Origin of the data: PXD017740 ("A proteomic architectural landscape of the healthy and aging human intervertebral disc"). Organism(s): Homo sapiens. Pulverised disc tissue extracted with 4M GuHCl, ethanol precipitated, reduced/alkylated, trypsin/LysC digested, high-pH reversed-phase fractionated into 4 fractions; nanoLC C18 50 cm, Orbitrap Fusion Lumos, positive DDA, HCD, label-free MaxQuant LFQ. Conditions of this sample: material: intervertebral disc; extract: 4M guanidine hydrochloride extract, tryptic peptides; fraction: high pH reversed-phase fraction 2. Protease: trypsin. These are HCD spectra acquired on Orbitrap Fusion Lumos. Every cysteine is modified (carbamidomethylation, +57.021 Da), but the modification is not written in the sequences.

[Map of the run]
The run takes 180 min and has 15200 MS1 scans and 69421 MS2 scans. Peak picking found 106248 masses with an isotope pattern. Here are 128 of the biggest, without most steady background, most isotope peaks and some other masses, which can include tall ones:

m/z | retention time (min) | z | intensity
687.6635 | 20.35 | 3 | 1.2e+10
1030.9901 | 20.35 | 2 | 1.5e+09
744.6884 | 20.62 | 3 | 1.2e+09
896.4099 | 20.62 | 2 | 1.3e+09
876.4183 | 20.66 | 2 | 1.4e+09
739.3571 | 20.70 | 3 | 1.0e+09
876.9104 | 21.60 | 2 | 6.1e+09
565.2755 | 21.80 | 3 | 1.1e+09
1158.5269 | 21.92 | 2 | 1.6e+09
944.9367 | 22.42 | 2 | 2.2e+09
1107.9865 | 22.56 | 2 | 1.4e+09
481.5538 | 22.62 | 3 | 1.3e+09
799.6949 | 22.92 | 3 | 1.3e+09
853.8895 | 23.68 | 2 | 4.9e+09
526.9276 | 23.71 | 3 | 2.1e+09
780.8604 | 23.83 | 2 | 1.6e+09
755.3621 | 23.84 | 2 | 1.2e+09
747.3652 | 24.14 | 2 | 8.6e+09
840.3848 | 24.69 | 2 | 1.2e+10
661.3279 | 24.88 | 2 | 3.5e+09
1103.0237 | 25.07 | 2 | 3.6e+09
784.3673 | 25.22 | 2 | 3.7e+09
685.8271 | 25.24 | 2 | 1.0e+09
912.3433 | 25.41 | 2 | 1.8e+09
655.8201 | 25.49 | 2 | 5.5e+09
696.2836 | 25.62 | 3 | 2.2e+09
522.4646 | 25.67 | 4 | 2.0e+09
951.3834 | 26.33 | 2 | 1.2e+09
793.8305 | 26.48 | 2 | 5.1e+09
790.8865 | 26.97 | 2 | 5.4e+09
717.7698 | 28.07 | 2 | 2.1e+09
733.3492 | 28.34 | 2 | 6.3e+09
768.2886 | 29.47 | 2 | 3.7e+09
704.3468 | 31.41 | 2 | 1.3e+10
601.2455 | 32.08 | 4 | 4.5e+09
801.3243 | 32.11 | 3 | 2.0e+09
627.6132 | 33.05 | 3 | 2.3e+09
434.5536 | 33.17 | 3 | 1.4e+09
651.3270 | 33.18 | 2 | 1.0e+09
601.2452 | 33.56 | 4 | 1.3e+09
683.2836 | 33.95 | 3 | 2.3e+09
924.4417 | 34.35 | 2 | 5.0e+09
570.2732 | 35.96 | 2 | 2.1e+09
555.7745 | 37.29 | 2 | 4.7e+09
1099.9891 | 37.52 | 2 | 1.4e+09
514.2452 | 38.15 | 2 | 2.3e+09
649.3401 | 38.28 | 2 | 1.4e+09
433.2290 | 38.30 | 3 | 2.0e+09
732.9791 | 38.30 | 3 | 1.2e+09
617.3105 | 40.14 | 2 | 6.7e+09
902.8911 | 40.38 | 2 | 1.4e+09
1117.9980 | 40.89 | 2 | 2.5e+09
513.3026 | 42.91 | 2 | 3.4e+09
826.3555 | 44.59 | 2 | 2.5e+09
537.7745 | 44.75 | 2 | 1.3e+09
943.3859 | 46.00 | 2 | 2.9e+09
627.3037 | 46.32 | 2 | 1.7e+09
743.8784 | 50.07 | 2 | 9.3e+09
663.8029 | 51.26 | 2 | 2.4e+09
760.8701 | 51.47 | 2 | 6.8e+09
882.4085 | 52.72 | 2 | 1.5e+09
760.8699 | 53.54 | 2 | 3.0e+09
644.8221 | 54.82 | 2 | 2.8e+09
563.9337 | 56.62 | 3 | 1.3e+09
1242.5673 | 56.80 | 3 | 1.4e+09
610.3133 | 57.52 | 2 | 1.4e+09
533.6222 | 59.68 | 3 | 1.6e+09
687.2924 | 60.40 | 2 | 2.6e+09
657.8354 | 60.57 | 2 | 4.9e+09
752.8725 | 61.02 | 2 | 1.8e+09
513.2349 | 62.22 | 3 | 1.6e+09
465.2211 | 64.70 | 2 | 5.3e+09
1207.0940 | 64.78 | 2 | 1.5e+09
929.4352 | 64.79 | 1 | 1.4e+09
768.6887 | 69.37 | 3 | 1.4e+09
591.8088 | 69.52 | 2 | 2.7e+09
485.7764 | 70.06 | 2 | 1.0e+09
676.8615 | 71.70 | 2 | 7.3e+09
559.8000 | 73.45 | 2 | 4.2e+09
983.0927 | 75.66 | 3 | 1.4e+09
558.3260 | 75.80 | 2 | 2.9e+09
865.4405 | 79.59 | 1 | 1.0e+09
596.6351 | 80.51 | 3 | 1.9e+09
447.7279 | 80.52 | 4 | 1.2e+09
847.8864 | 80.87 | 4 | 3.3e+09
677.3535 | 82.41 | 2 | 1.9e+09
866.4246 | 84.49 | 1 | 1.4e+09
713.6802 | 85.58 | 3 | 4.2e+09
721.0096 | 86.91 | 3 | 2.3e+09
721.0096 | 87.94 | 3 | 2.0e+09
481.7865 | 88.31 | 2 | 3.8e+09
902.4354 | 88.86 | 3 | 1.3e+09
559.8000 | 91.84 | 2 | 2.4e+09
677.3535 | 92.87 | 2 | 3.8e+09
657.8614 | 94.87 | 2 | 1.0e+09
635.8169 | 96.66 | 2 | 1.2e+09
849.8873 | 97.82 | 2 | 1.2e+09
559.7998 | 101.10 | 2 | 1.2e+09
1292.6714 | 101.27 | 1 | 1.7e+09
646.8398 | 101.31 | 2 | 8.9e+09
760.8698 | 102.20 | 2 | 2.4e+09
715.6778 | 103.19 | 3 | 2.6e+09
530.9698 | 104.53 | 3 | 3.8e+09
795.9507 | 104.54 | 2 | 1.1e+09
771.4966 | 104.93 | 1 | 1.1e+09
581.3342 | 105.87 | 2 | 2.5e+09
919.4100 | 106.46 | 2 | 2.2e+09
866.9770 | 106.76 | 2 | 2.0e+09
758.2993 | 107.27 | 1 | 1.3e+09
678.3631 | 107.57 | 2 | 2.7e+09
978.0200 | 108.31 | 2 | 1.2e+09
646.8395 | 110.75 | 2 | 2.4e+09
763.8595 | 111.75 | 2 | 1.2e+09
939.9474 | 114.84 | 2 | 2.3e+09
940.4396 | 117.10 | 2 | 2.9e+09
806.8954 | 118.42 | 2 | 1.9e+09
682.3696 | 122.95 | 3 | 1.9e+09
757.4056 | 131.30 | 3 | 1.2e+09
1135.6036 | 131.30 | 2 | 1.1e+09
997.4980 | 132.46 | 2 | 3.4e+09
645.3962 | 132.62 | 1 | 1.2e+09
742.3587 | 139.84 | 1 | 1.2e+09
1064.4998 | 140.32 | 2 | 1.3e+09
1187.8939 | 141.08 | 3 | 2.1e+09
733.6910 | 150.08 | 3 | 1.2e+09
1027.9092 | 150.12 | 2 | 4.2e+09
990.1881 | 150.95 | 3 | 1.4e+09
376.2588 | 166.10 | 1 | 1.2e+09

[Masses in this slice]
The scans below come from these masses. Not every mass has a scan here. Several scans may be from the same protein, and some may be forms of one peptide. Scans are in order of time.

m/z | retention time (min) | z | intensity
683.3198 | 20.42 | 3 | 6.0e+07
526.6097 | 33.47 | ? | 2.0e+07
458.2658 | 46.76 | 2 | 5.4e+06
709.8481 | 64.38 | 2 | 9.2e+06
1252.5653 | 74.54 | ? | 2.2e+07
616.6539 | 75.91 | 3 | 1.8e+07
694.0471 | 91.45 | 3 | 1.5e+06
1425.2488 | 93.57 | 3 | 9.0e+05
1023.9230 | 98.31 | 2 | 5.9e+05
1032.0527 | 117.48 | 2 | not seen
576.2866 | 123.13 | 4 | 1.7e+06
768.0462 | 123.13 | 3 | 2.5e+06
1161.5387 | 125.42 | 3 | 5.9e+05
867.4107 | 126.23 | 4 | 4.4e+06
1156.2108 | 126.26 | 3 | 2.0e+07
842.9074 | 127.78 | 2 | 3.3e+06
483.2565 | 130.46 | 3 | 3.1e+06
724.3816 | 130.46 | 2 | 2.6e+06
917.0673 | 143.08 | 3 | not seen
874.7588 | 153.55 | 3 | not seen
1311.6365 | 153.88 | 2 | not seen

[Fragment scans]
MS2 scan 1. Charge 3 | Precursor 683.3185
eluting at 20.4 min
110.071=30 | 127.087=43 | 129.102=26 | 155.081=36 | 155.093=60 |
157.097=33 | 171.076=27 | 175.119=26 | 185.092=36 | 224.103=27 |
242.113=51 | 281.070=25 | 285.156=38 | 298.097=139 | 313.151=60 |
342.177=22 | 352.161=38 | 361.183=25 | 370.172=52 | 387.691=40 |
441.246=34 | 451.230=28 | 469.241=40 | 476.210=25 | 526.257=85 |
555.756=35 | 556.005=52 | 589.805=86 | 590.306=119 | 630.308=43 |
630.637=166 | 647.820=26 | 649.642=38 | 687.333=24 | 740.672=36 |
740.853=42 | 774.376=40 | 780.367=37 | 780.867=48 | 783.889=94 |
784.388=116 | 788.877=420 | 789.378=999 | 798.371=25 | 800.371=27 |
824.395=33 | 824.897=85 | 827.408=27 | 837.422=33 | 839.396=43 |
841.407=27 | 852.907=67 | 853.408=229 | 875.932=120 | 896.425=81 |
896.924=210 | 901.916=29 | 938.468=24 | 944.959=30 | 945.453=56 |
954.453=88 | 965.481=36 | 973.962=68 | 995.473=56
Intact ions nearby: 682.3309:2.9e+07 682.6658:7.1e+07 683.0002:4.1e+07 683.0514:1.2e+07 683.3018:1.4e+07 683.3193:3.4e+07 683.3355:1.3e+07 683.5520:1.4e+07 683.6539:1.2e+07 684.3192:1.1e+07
Fragment assignments: 783.89: y15^2; 827.41: y16^2; 875.93: y17^2; 298.10: b2; 129.10: y1-18; 441.25: y8-17^2; 110.07: imm. H; 784.39: y15^2+i
Assignment: HCPSPAGDACPGRPLEAQK
Conf.: about even
From: Cartilage intermediate layer protein 2 (CILP2, Q8IUL8), if the peptide is right

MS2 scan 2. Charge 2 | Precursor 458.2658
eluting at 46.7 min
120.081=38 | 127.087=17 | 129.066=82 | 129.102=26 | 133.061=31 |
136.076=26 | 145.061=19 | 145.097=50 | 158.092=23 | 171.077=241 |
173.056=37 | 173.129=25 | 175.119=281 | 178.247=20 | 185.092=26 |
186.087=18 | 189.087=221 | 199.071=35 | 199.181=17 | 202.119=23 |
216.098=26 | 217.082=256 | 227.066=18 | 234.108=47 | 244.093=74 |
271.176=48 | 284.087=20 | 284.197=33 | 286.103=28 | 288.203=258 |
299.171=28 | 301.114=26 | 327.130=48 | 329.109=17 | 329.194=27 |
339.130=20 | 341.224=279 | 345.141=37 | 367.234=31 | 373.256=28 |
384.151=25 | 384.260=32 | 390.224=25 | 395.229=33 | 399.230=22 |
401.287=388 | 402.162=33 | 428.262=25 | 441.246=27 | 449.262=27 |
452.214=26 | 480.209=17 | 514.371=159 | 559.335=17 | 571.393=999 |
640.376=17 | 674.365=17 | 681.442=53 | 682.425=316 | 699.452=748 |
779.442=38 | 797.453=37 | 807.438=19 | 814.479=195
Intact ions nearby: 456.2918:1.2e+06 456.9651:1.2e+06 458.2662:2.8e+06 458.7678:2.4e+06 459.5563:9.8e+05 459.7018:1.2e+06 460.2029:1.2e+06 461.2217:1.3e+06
Fragment assignments: 175.12: y1; 288.20: y2; 401.29: y3; 514.37: y4; 571.39: y5; 699.45: y6; 814.48: y7; 217.08: b2; 345.14: b3; 402.16: b4; 158.09: y1-17; 271.18: y2-17; 384.26: y3-17; 682.43: y6-17; 797.45: y7-17; 399.23: y7-17^2; 199.07: b2-18; 327.13: b3-18; 384.15: b4-18; 189.09: a2; 449.26: prec-18^2; 186.09: internal QG; 216.10: internal DQ-28; 244.09: internal DQ; 284.20: internal GLL; 299.17: internal QGL; 301.11: internal DQG
Assignment: TDQGLLLR
Conf.: almost certain
From: Semaphorin-3A (SEMA3A, Q14563)

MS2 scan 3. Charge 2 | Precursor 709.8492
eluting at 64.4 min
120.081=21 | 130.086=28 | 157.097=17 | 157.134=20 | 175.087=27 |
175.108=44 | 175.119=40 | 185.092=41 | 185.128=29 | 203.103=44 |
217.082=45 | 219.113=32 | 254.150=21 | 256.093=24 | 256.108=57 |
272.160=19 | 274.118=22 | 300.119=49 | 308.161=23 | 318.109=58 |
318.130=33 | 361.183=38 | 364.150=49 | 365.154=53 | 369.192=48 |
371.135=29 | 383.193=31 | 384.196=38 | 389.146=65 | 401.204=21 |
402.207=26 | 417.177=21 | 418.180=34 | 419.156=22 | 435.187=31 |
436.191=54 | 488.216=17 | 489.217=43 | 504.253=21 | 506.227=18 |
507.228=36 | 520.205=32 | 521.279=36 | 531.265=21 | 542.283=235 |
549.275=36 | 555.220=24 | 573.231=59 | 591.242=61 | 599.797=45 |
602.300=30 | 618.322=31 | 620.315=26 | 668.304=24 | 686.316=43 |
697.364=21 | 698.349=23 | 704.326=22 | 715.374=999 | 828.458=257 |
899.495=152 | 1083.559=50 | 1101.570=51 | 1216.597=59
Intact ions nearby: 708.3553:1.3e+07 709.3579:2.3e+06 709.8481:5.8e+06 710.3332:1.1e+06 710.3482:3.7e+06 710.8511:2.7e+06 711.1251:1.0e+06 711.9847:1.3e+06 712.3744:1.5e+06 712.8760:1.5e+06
Fragment assignments: 175.12: y1; 361.18: y3; 618.32: y6; 715.37: y7; 828.46: y8; 899.50: y9; 1101.57: y10; 1216.60: y11; 203.10: b2; 318.13: b3; 520.21: b4; 591.24: b5; 704.33: b6; 697.36: y7-18; 698.35: y7-17; 1083.56: y10-18; 542.28: y10-18^2; 599.80: y11-18^2; 185.09: b2-18; 300.12: b3-18; 573.23: b5-18; 686.32: b6-18; 175.11: a2; 157.10: internal VG; 157.13: internal AL-28; 185.13: internal AL; 217.08: internal TD; 274.12: internal W(+15.99)A; 318.11: internal DW(+15.99); 389.15: internal DW(+15.99)A; 419.16: internal TDW(+15.99)
Assignment: TTDW(+15.99)ALPSAVGER
Conf.: highly likely
From: Cartilage intermediate layer protein 2 (CILP2, Q8IUL8)

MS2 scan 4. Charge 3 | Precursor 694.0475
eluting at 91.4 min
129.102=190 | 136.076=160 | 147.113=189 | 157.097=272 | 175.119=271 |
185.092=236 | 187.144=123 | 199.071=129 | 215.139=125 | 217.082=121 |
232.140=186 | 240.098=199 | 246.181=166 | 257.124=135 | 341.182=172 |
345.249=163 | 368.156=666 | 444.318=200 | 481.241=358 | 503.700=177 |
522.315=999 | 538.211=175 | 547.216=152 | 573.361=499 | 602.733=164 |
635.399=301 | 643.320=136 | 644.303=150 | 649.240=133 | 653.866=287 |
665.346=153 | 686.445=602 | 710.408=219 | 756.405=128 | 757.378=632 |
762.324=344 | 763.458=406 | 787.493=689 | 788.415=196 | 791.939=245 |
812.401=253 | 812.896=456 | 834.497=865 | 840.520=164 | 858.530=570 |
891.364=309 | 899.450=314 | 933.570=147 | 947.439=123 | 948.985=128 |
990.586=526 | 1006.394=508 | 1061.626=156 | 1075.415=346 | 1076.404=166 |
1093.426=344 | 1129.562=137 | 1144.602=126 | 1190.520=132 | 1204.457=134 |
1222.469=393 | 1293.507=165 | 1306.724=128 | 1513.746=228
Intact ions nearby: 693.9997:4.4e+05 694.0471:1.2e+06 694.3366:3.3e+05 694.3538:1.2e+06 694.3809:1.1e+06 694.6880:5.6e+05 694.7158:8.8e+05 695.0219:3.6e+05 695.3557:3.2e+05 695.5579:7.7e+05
Fragment assignments: 175.12: y1; 522.32: y4; 635.40: y5; 763.46: y6; 834.50: y7; 933.57: y8; 990.59: y9; 1061.63: y10; 1306.72: y13; 653.87: y13^2; 710.41: y14^2; 791.94: y15^2; 257.12: b2; 240.10: b2-17; 368.16: b3-17; 481.24: b4-17; 643.32: b5-18; 644.30: b5-17; 756.41: b6-18; 1129.56: b11-18; 129.10: internal GV-28; 157.10: internal GV; 136.08: imm. Y
Assignment: QQQLYIGSTAGVAQLPLHR
Conf.: almost certain
From: Semaphorin-3A (SEMA3A, Q14563)

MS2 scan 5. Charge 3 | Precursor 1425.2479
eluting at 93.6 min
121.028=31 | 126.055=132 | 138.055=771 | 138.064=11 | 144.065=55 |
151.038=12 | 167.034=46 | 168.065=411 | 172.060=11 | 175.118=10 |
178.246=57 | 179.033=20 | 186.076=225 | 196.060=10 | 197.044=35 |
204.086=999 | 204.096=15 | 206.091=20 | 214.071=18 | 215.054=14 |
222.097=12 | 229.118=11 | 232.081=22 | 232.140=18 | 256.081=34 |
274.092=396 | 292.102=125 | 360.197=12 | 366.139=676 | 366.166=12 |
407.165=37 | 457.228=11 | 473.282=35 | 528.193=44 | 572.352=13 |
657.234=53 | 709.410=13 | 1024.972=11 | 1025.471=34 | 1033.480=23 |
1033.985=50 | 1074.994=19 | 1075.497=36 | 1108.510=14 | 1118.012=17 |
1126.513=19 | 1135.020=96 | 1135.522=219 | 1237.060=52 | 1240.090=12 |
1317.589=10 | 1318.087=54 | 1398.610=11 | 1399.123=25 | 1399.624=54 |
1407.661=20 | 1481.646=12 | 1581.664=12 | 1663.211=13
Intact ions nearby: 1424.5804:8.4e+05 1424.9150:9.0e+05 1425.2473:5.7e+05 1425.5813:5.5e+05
Fragment assignments: 175.12: y1; 232.14: y2; 360.20: y3; 473.28: y4; 572.35: y5; 709.41: y6; 229.12: b2; 457.23: b4; 138.06: HexNAc fragment; 144.07: HexNAc fragment; 168.07: HexNAc-2H2O; 186.08: HexNAc-H2O; 204.09: HexNAc; 274.09: NeuAc-H2O; 292.10: NeuAc; 366.14: HexHexNAc; 528.19: Hex2HexNAc; 657.23: HexHexNAcNeuAc; 1033.48: Y0^2; 1135.02: Y1^2; 1317.59: Y3^2; 1398.61: Y4^2; 1033.99: Y0^2+i; 1135.52: Y1^2+i; 1399.12: Y4^2+i; 1399.62: Y4^2+2i
Assignment: DIVEYYNDSNGSHVLQGR carrying about 2206 Da of N-glycan of unsettled composition, taking the precursor as the M+2 isotope peak
Conf.: highly likely
From: Zinc-alpha-2-glycoprotein (AZGP1, P25311)

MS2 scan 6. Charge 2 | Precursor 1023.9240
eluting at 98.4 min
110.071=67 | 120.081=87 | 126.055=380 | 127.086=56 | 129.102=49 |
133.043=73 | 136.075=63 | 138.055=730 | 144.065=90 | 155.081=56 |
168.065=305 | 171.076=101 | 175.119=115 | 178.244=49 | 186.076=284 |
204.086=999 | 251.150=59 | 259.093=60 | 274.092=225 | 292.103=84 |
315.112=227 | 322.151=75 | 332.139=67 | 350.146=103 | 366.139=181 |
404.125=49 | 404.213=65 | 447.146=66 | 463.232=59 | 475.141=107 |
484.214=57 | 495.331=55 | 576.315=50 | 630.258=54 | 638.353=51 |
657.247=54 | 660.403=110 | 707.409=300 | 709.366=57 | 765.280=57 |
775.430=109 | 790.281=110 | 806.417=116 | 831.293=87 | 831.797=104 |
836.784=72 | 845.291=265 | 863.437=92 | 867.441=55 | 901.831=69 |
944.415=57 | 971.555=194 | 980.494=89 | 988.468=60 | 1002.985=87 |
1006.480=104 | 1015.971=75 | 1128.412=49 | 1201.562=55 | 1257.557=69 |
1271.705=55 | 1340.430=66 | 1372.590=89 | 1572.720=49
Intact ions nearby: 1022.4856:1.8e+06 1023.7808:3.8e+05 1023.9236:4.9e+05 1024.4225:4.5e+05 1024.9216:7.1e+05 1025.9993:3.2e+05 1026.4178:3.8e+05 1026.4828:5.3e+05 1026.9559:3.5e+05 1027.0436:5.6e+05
Fragment assignments: 495.33: y4; 707.41: y6; 867.44: y7; 1257.56: y10; 1372.59: y11; 1572.72: y13; 315.11: b3; 475.14: b4; 790.28: b7; 1340.43: b11; 845.29: b14^2; 901.83: b15^2; 657.25: b6-18; 133.04: a1; 447.15: a4; 350.15: internal PDH; 463.23: internal PDHI; 576.32: internal PDHIL; 630.26: internal PGCSLD; 110.07: imm. H
Assignment: CPGCSLDTCECPDHILL
Conf.: almost certain
From: Cartilage intermediate layer protein 2 (CILP2, Q8IUL8)

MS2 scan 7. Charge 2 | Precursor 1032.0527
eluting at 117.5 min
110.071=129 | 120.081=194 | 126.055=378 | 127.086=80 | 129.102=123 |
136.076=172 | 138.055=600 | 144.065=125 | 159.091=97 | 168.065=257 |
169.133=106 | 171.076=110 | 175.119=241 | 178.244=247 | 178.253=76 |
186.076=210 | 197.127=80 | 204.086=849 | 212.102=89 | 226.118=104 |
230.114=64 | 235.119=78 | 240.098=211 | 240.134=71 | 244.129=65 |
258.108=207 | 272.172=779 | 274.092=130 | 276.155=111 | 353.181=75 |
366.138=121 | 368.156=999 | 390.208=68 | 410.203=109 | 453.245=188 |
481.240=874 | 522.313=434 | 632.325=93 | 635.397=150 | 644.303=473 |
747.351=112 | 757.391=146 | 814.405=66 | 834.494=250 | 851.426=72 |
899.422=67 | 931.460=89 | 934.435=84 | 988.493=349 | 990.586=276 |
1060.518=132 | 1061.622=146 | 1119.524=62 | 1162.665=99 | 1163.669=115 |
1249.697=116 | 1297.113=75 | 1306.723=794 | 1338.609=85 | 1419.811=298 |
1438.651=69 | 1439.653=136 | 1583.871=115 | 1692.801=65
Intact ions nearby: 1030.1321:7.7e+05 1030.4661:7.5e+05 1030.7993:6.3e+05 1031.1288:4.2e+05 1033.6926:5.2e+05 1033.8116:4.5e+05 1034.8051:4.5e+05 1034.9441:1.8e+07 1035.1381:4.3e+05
Relative to scan 4, the neutral mass is about 17.03 Da lighter. Recurring here: scan 4's y1, y4, y5, y7, y9, y10 and y13. Shifted by that mass: scan 4's b2 to 240.10.
Fragment assignments: 175.12: y1; 522.31: y4; 635.40: y5; 834.49: y7; 990.59: y9; 1061.62: y10; 1162.67: y11; 1249.70: y12; 1306.72: y13; 1419.81: y14; 240.10: b2; 368.16: b3; 481.24: b4; 644.30: b5; 757.39: b6; 814.41: b7; 212.10: a2; 453.25: a4; 230.11: internal TAG; 110.07: imm. H; 136.08: imm. Y; 1163.67: y11+i
Assignment: (-17.03)-QQQLYIGSTAGVAQLPLHR
Conf.: almost certain
From: Semaphorin-3A (SEMA3A, Q14563)

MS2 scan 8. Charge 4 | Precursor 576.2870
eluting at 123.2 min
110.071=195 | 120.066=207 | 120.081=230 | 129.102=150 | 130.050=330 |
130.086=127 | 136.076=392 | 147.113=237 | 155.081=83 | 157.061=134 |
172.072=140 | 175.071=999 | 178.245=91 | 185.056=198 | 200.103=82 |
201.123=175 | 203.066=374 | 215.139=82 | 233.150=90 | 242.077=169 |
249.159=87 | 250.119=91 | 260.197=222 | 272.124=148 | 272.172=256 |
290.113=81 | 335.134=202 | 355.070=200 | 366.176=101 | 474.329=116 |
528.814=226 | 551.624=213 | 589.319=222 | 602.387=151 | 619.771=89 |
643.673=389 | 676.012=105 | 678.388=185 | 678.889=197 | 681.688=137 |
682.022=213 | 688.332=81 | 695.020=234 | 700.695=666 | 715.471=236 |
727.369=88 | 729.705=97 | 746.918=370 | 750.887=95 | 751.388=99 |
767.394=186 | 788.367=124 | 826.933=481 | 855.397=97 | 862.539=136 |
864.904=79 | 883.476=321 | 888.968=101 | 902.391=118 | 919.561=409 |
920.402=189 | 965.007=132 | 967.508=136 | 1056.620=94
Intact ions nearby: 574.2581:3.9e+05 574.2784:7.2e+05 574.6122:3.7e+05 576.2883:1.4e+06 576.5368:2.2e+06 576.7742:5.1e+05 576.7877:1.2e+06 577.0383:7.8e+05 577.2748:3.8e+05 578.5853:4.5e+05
Fragment assignments: 147.11: y1; 260.20: y2; 474.33: y4; 602.39: y5; 715.47: y6; 862.54: y7; 919.56: y8; 1056.62: y9; 528.81: y9^2; 678.39: y12^2; 746.92: y13^2; 826.93: y14^2; 551.62: y14^3; 883.48: y15^2; 589.32: y15^3; 965.01: y16^2; 643.67: y16^3; 681.69: y17^3; 700.70: y18^3; 729.71: y19^3; 203.07: b2; 129.10: y1-18; 130.09: y1-17; 185.06: b2-18; 242.08: b3-18; 175.07: a2; 172.07: internal GN; 215.14: internal TL; 335.13: internal GNY; 366.18: internal VEH; 110.07: imm. H; 120.08: imm. F; 136.08: imm. Y; 678.89: y12^2+i; 682.02: y17^3+i
Assignment: DSGNYLCHAVEHGFIQTLLK
Conf.: almost certain
From: Semaphorin-3A (SEMA3A, Q14563)

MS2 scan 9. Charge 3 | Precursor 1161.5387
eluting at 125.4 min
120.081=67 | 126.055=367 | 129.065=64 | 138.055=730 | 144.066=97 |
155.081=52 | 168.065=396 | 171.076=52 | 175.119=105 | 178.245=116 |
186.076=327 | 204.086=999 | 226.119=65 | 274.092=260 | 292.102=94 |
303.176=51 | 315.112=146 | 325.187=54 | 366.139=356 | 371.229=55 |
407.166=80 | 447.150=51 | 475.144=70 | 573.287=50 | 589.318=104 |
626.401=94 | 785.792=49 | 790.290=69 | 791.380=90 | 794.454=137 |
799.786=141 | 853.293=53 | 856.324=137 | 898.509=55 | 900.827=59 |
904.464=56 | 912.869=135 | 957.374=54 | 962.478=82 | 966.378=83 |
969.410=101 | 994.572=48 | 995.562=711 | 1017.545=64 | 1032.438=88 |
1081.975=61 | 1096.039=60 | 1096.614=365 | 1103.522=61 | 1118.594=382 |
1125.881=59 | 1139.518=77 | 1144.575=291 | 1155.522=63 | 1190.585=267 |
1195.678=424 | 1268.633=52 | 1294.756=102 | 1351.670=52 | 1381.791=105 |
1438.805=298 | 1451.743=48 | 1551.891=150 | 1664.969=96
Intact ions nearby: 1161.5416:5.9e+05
Compared with scan 6, this peptide measures about 1435.76 Da heavier. Shared peaks include scan 6's b3, b4 and b7.
Fragment assignments: 175.12: y1; 303.18: y3; 626.40: y6; 898.51: y9; 995.56: y10; 1096.61: y11; 1195.68: y12; 1294.76: y13; 1381.79: y14; 1438.81: y15; 1551.89: y16; 1664.97: y17; 315.11: b3; 475.14: b4; 790.29: b7; 853.29: b14^2; 966.38: b16^2; 794.45: y8-17; 900.83: b15-18^2; 957.37: b16-18^2; 447.15: a4; 366.14: internal P(+15.99)DH; 371.23: internal LLGS
Assignment: CPGCSLDTCECP(+15.99)DHILLGSVVTPSGQPLLGAR
Conf.: about even
Next best: CPGCSLDTCECPDH(+15.99)ILLGSVVTPSGQPLLGAR (less likely)
From: Cartilage intermediate layer protein 2 (CILP2, Q8IUL8), if the peptide is right

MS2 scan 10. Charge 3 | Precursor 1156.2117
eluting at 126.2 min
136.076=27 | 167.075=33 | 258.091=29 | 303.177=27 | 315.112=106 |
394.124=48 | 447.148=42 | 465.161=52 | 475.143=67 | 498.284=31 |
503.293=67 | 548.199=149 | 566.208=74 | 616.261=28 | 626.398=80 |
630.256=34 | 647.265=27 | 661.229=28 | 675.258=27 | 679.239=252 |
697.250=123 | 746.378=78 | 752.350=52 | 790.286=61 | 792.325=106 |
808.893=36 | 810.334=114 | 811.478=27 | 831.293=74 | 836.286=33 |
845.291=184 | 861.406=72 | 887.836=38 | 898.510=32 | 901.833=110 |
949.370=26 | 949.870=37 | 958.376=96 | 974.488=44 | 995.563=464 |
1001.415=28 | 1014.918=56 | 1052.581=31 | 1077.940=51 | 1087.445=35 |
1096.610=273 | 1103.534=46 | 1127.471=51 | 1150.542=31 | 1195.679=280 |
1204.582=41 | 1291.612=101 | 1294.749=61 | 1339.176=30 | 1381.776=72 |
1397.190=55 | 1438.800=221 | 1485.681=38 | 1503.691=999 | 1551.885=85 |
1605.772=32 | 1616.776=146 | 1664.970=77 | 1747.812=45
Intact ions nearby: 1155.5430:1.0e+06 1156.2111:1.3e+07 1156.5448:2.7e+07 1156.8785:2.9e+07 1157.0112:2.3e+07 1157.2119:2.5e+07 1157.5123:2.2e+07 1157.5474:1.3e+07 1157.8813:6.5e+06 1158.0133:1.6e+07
Against scan 6, this peptide measures about 1419.78 Da heavier. The peaks in common include scan 6's b3, b4, b7, b14^2 and b15^2.
Fragment assignments: 303.18: y3; 626.40: y6; 811.48: y8; 898.51: y9; 995.56: y10; 498.28: y10^2; 1096.61: y11; 1195.68: y12; 1294.75: y13; 1381.78: y14; 1438.80: y15; 1551.89: y16; 1664.97: y17; 1339.18: y25^2; 258.09: b2; 315.11: b3; 475.14: b4; 675.26: b6; 790.29: b7; 845.29: b14^2; 901.83: b15^2; 958.38: b16^2; 1014.92: b17^2; 836.29: b14-18^2; 949.37: b16-18^2; 1077.94: b19-18^2; 1127.47: b20-18^2; 447.15: a4; 647.27: a6; 1150.54: prec-17^3; 630.26: internal PGCSLD; 949.87: b16-18^2+i
Assignment: CPGCSLDTCECPDHILLGSVVTPSGQPLLGAR
Conf.: almost certain
From: Cartilage intermediate layer protein 2 (CILP2, Q8IUL8)

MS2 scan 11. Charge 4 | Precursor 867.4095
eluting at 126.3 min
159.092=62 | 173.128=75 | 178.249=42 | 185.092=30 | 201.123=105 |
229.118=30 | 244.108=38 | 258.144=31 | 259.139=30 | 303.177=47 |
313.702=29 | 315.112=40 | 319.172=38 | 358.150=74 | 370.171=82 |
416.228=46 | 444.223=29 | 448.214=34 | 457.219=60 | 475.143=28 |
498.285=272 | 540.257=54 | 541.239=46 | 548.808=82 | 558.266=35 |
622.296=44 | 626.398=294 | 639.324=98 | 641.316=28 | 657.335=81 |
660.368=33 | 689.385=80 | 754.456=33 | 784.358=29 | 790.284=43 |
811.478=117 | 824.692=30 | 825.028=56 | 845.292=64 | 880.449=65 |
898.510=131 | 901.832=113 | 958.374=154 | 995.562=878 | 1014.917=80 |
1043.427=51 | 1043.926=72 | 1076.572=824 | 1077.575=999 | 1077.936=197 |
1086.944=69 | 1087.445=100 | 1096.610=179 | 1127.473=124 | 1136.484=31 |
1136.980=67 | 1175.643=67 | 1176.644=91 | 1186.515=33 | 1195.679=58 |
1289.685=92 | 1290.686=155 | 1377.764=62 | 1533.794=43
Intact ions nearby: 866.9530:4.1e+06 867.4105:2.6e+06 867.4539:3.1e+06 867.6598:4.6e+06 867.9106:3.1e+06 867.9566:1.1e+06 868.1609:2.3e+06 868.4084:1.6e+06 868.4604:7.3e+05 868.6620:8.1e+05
Same neutral mass as scan 10, at another charge and at about the same time. Recurring here: that scan's y3, y6, y8, y9, y10, y10^2, y11 and y12.
Fragment assignments: 303.18: y3; 626.40: y6; 313.70: y6^2; 754.46: y7; 811.48: y8; 898.51: y9; 995.56: y10; 498.29: y10^2; 1096.61: y11; 548.81: y11^2; 1195.68: y12; 315.11: b3; 475.14: b4; 790.28: b7; 845.29: b14^2; 901.83: b15^2; 958.37: b16^2; 1014.92: b17^2; 1043.43: b18^2; 1086.94: b19^2; 1136.48: b20^2; 1077.94: b19-18^2; 1127.47: b20-18^2; 185.09: internal PS; 229.12: internal LD; 370.17: internal PSGQ; 1043.93: b18^2+i; 1087.45: b19^2+i; 1136.98: b20^2+i
Assignment: CPGCSLDTCECPDHILLGSVVTPSGQPLLGAR
Conf.: almost certain
From: Cartilage intermediate layer protein 2 (CILP2, Q8IUL8)
Likely interfering peptide: TVGWNVPVGYLVESGR [z=2] - 201.12: b2; 258.14: b3; 319.17: y3; 444.22: b4; 448.21: y4; 558.27: b5; 657.34: b6; 660.37: y6; 880.45: y8; 1076.57: y10; 1175.64: y11; 1289.69: y12

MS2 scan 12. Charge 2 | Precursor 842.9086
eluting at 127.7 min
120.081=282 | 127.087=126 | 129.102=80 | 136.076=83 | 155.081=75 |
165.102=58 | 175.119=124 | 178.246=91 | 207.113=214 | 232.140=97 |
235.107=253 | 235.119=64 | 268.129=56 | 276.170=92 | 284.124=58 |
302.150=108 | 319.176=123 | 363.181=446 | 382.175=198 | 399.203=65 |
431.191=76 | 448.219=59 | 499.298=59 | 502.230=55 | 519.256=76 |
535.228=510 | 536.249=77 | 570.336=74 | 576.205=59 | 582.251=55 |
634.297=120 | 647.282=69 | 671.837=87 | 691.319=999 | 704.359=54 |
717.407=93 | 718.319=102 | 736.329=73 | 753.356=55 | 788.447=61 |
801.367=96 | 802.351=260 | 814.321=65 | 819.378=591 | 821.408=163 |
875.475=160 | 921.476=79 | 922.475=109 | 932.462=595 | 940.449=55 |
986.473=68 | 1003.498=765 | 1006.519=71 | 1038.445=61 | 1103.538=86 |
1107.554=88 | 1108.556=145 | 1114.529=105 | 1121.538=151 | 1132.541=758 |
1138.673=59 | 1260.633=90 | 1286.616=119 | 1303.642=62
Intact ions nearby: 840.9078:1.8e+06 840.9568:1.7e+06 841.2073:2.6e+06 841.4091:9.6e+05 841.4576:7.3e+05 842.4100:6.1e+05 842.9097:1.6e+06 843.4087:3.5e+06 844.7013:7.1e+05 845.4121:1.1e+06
Fragment assignments: 175.12: y1; 232.14: y2; 363.18: y3; 535.23: y5; 634.30: y6; 691.32: y7; 819.38: y8; 932.46: y9; 1003.50: y10; 1132.54: y11; 1303.64: y12; 235.11: b2; 382.18: b3; 753.36: b6; 801.37: y8-18; 802.35: y8-17; 986.47: y10-17; 1114.53: y11-18; 1286.62: y12-17; 536.25: b4-17; 736.33: b6-17; 207.11: a2; 319.18: internal FK(+43.01); 448.22: internal FK(+43.01)E; 519.26: internal FK(+43.01)EA; 120.08: imm. F
Assignment: SFFK(+43.01)EALQGVGDMGR
Conf.: highly likely
From: Serum amyloid A-4 protein (SAA4, P35542)

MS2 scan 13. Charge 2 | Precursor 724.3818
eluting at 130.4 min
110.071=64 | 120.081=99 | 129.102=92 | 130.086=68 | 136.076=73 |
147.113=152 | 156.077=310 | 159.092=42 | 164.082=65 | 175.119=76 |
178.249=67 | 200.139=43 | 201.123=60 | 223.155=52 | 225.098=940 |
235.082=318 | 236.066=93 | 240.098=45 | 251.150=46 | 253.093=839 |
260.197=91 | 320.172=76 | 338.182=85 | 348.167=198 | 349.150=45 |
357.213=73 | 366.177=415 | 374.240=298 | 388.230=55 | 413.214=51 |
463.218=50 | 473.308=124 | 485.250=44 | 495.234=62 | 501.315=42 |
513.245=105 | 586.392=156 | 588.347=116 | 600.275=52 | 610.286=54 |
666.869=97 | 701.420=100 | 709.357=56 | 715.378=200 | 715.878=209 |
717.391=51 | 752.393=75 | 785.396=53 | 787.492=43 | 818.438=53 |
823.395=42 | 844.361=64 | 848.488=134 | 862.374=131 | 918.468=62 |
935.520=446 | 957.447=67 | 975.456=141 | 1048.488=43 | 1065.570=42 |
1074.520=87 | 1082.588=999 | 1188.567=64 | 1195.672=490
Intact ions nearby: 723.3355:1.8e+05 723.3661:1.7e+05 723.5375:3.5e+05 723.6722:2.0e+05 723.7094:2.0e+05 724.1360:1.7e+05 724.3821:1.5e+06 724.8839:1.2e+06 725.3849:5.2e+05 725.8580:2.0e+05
Fragment assignments: 147.11: y1; 260.20: y2; 374.24: y3; 473.31: y4; 586.39: y5; 701.42: y6; 848.49: y7; 935.52: y8; 1082.59: y9; 1195.67: y10; 666.87: y11^2; 253.09: b2; 366.18: b3; 513.25: b4; 600.28: b5; 862.37: b7; 975.46: b8; 1074.52: b9; 1188.57: b10; 129.10: y1-18; 130.09: y1-17; 357.21: y3-17; 1065.57: y9-17; 235.08: b2-18; 348.17: b3-18; 495.23: b4-18; 844.36: b7-18; 957.45: b8-18; 225.10: a2; 338.18: a3; 485.25: a4; 715.38: prec-18^2; 223.16: internal HI-28; 251.15: internal HI; 463.22: internal SFDL; 110.07: imm. H; 120.08: imm. F; 715.88: prec-18^2+i
Assignment: DHIFSFDLVNIK
Conf.: almost certain
From: Semaphorin-3A (SEMA3A, Q14563)

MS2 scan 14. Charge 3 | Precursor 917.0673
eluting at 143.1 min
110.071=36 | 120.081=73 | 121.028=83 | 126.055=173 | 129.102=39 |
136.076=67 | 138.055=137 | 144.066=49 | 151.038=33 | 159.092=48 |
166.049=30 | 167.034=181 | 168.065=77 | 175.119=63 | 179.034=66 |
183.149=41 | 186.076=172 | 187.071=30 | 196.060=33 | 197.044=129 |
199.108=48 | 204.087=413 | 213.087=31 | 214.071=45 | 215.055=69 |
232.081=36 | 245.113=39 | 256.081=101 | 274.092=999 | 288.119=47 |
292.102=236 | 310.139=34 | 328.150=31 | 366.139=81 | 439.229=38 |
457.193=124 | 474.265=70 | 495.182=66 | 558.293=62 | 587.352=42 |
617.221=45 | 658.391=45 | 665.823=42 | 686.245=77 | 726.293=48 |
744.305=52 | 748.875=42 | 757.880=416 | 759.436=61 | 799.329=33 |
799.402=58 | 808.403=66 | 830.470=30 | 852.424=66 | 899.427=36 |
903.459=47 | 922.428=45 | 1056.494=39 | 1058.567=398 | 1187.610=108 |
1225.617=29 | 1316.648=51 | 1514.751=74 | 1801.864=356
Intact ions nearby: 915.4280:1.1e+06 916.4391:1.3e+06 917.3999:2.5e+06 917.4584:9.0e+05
Fragment assignments: 175.12: y1; 474.27: y4; 587.35: y5; 658.39: y6; 759.44: y7; 830.47: y8; 1058.57: y10; 1187.61: y11; 1316.65: y12; 1514.75: y14; 757.88: y14^2; 808.40: y15^2; 187.07: b2; 288.12: b3; 744.31: b7; 748.88: y14-18^2; 799.40: y15-18^2; 726.29: b7-18; 138.06: HexNAc fragment; 144.07: HexNAc fragment; 168.07: HexNAc-2H2O; 186.08: HexNAc-H2O; 204.09: HexNAc; 274.09: NeuAc-H2O; 292.10: NeuAc; 366.14: HexHexNAc; 1801.86: Y0; 199.11: internal TP; 310.14: internal PTE-18; 328.15: internal PTE; 457.19: internal PTEE
Assignment: DATPTEEPMATALGLER plus O-linked sugar of composition HexNAc1Hex1NeuAc2 (+947.323 Da), site not determined
Conf.: highly likely
From: Cartilage intermediate layer protein 2 (CILP2, Q8IUL8)

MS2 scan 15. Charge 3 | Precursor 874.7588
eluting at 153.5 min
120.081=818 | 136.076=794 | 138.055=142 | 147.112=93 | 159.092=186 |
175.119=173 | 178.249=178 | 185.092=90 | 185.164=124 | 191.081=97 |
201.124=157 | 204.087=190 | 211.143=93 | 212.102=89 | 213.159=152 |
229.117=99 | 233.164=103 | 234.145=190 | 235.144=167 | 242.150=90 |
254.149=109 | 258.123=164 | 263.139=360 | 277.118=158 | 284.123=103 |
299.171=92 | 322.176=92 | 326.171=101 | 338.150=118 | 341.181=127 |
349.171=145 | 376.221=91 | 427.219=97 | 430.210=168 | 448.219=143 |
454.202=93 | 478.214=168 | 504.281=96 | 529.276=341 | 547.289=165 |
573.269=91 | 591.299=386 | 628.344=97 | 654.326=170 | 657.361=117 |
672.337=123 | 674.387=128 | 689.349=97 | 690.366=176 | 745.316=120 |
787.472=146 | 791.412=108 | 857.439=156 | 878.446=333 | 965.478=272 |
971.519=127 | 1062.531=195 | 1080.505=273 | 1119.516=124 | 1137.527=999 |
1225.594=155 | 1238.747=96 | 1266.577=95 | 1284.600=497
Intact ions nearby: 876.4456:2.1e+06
Fragment assignments: 147.11: y1; 234.15: y2; 349.17: y3; 478.21: y4; 591.30: y5; 690.37: y6; 791.41: y7; 878.45: y8; 965.48: y9; 1080.51: y10; 1137.53: y11; 1284.60: y12; 263.14: b2; 376.22: b3; 504.28: b4; 674.39: b6; 787.47: b7; 1062.53: b9; 1225.59: b10; 1119.52: y11-18; 1266.58: y12-18; 657.36: b6-17; 235.14: a2; 185.16: internal VL-28; 201.12: internal TV; 213.16: internal VL; 229.12: internal ID; 242.15: internal LQ; 299.17: internal LQG; 120.08: imm. F; 136.08: imm. Y
Assignment: VYLQGLIDCYLFGN(+0.98)SSTVLEDSK
Conf.: almost certain
From: Serum amyloid A-4 protein (SAA4, P35542)

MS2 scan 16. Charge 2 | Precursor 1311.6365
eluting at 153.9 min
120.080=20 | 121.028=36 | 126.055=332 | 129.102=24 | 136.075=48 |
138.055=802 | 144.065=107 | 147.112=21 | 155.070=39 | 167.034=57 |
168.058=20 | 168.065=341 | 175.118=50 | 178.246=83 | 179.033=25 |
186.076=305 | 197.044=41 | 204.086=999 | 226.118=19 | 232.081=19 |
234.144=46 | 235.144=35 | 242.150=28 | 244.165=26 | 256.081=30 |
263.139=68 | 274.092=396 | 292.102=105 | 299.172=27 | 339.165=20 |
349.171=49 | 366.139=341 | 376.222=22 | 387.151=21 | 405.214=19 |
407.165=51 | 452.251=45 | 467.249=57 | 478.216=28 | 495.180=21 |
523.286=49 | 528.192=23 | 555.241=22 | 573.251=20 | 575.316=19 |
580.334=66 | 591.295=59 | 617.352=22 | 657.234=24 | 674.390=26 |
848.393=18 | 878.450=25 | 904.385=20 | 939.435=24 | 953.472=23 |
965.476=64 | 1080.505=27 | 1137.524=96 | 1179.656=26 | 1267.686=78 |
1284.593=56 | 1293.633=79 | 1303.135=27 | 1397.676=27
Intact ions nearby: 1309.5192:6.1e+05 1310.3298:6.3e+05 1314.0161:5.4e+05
Same neutral mass as scan 15, at another charge and at about the same time. The peaks in common include scan 15's y3, y4, y5, y8, y9, y10, y11 and y12.
Fragment assignments: 147.11: y1; 234.14: y2; 349.17: y3; 478.22: y4; 591.30: y5; 878.45: y8; 965.48: y9; 1080.51: y10; 1137.52: y11; 1284.59: y12; 1397.68: y13; 263.14: b2; 376.22: b3; 674.39: b6; 129.10: y1-18; 235.14: a2; 120.08: imm. F; 136.08: imm. Y
Assignment: VYLQGLIDCYLFGN(+0.98)SSTVLEDSK
Conf.: highly likely
From: Serum amyloid A-4 protein (SAA4, P35542)

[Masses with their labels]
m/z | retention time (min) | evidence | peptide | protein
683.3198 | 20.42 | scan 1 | HCPSPAGDACPGRPLEAQK (uncertain) | CILP2, if the peptide is right
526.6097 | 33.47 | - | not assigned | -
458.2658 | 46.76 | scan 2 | TDQGLLLR | SEMA3A
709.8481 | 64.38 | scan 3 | TTDW(+15.99)ALPSAVGER | CILP2
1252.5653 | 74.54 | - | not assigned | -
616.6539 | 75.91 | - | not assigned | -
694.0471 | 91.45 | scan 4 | QQQLYIGSTAGVAQLPLHR | SEMA3A
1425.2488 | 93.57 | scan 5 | DIVEYYNDSNGSHVLQGR carrying about 2206 Da of N-glycan of unsettled composition, taking the precursor as the M+2 isotope peak | AZGP1
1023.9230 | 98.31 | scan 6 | CPGCSLDTCECPDHILL | CILP2
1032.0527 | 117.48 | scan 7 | (-17.03)-QQQLYIGSTAGVAQLPLHR | SEMA3A
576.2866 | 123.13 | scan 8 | DSGNYLCHAVEHGFIQTLLK | SEMA3A
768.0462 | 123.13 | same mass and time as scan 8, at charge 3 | DSGNYLCHAVEHGFIQTLLK | SEMA3A
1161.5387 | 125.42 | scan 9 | CPGCSLDTCECP(+15.99)DHILLGSVVTPSGQPLLGAR (uncertain) | CILP2, if the peptide is right
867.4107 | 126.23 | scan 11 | CPGCSLDTCECPDHILLGSVVTPSGQPLLGAR | CILP2
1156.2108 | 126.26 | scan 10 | CPGCSLDTCECPDHILLGSVVTPSGQPLLGAR | CILP2
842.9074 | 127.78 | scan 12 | SFFK(+43.01)EALQGVGDMGR | SAA4
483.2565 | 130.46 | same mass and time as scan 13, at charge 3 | DHIFSFDLVNIK | SEMA3A
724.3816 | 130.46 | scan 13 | DHIFSFDLVNIK | SEMA3A
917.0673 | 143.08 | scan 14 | DATPTEEPMATALGLER + O-linked sugar of composition HexNAc1Hex1NeuAc2 (+947.323 Da) (site open) | CILP2
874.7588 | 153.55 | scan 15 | VYLQGLIDCYLFGN(+0.98)SSTVLEDSK | SAA4
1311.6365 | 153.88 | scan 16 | VYLQGLIDCYLFGN(+0.98)SSTVLEDSK | SAA4

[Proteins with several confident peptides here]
- Scans 2, 4, 7, 8 and 13: 4 peptides of Semaphorin-3A (SEMA3A, Q14563). These scans cover residues 75-86, 498-516, 630-637 and 643-662 of its 771 residues.
- Scans 3, 6, 10, 11 and 14: 4 peptides of Cartilage intermediate layer protein 2 (CILP2, Q8IUL8). These scans cover residues 22-38, 100-112 and 196-227 of its 1156 residues. Scans 1 and 9 may belong here too.
- Scans 12, 15 and 16: 2 peptides of Serum amyloid A-4 protein (SAA4, P35542). These scans cover residues 23-37 and 81-103 of its 130 residues.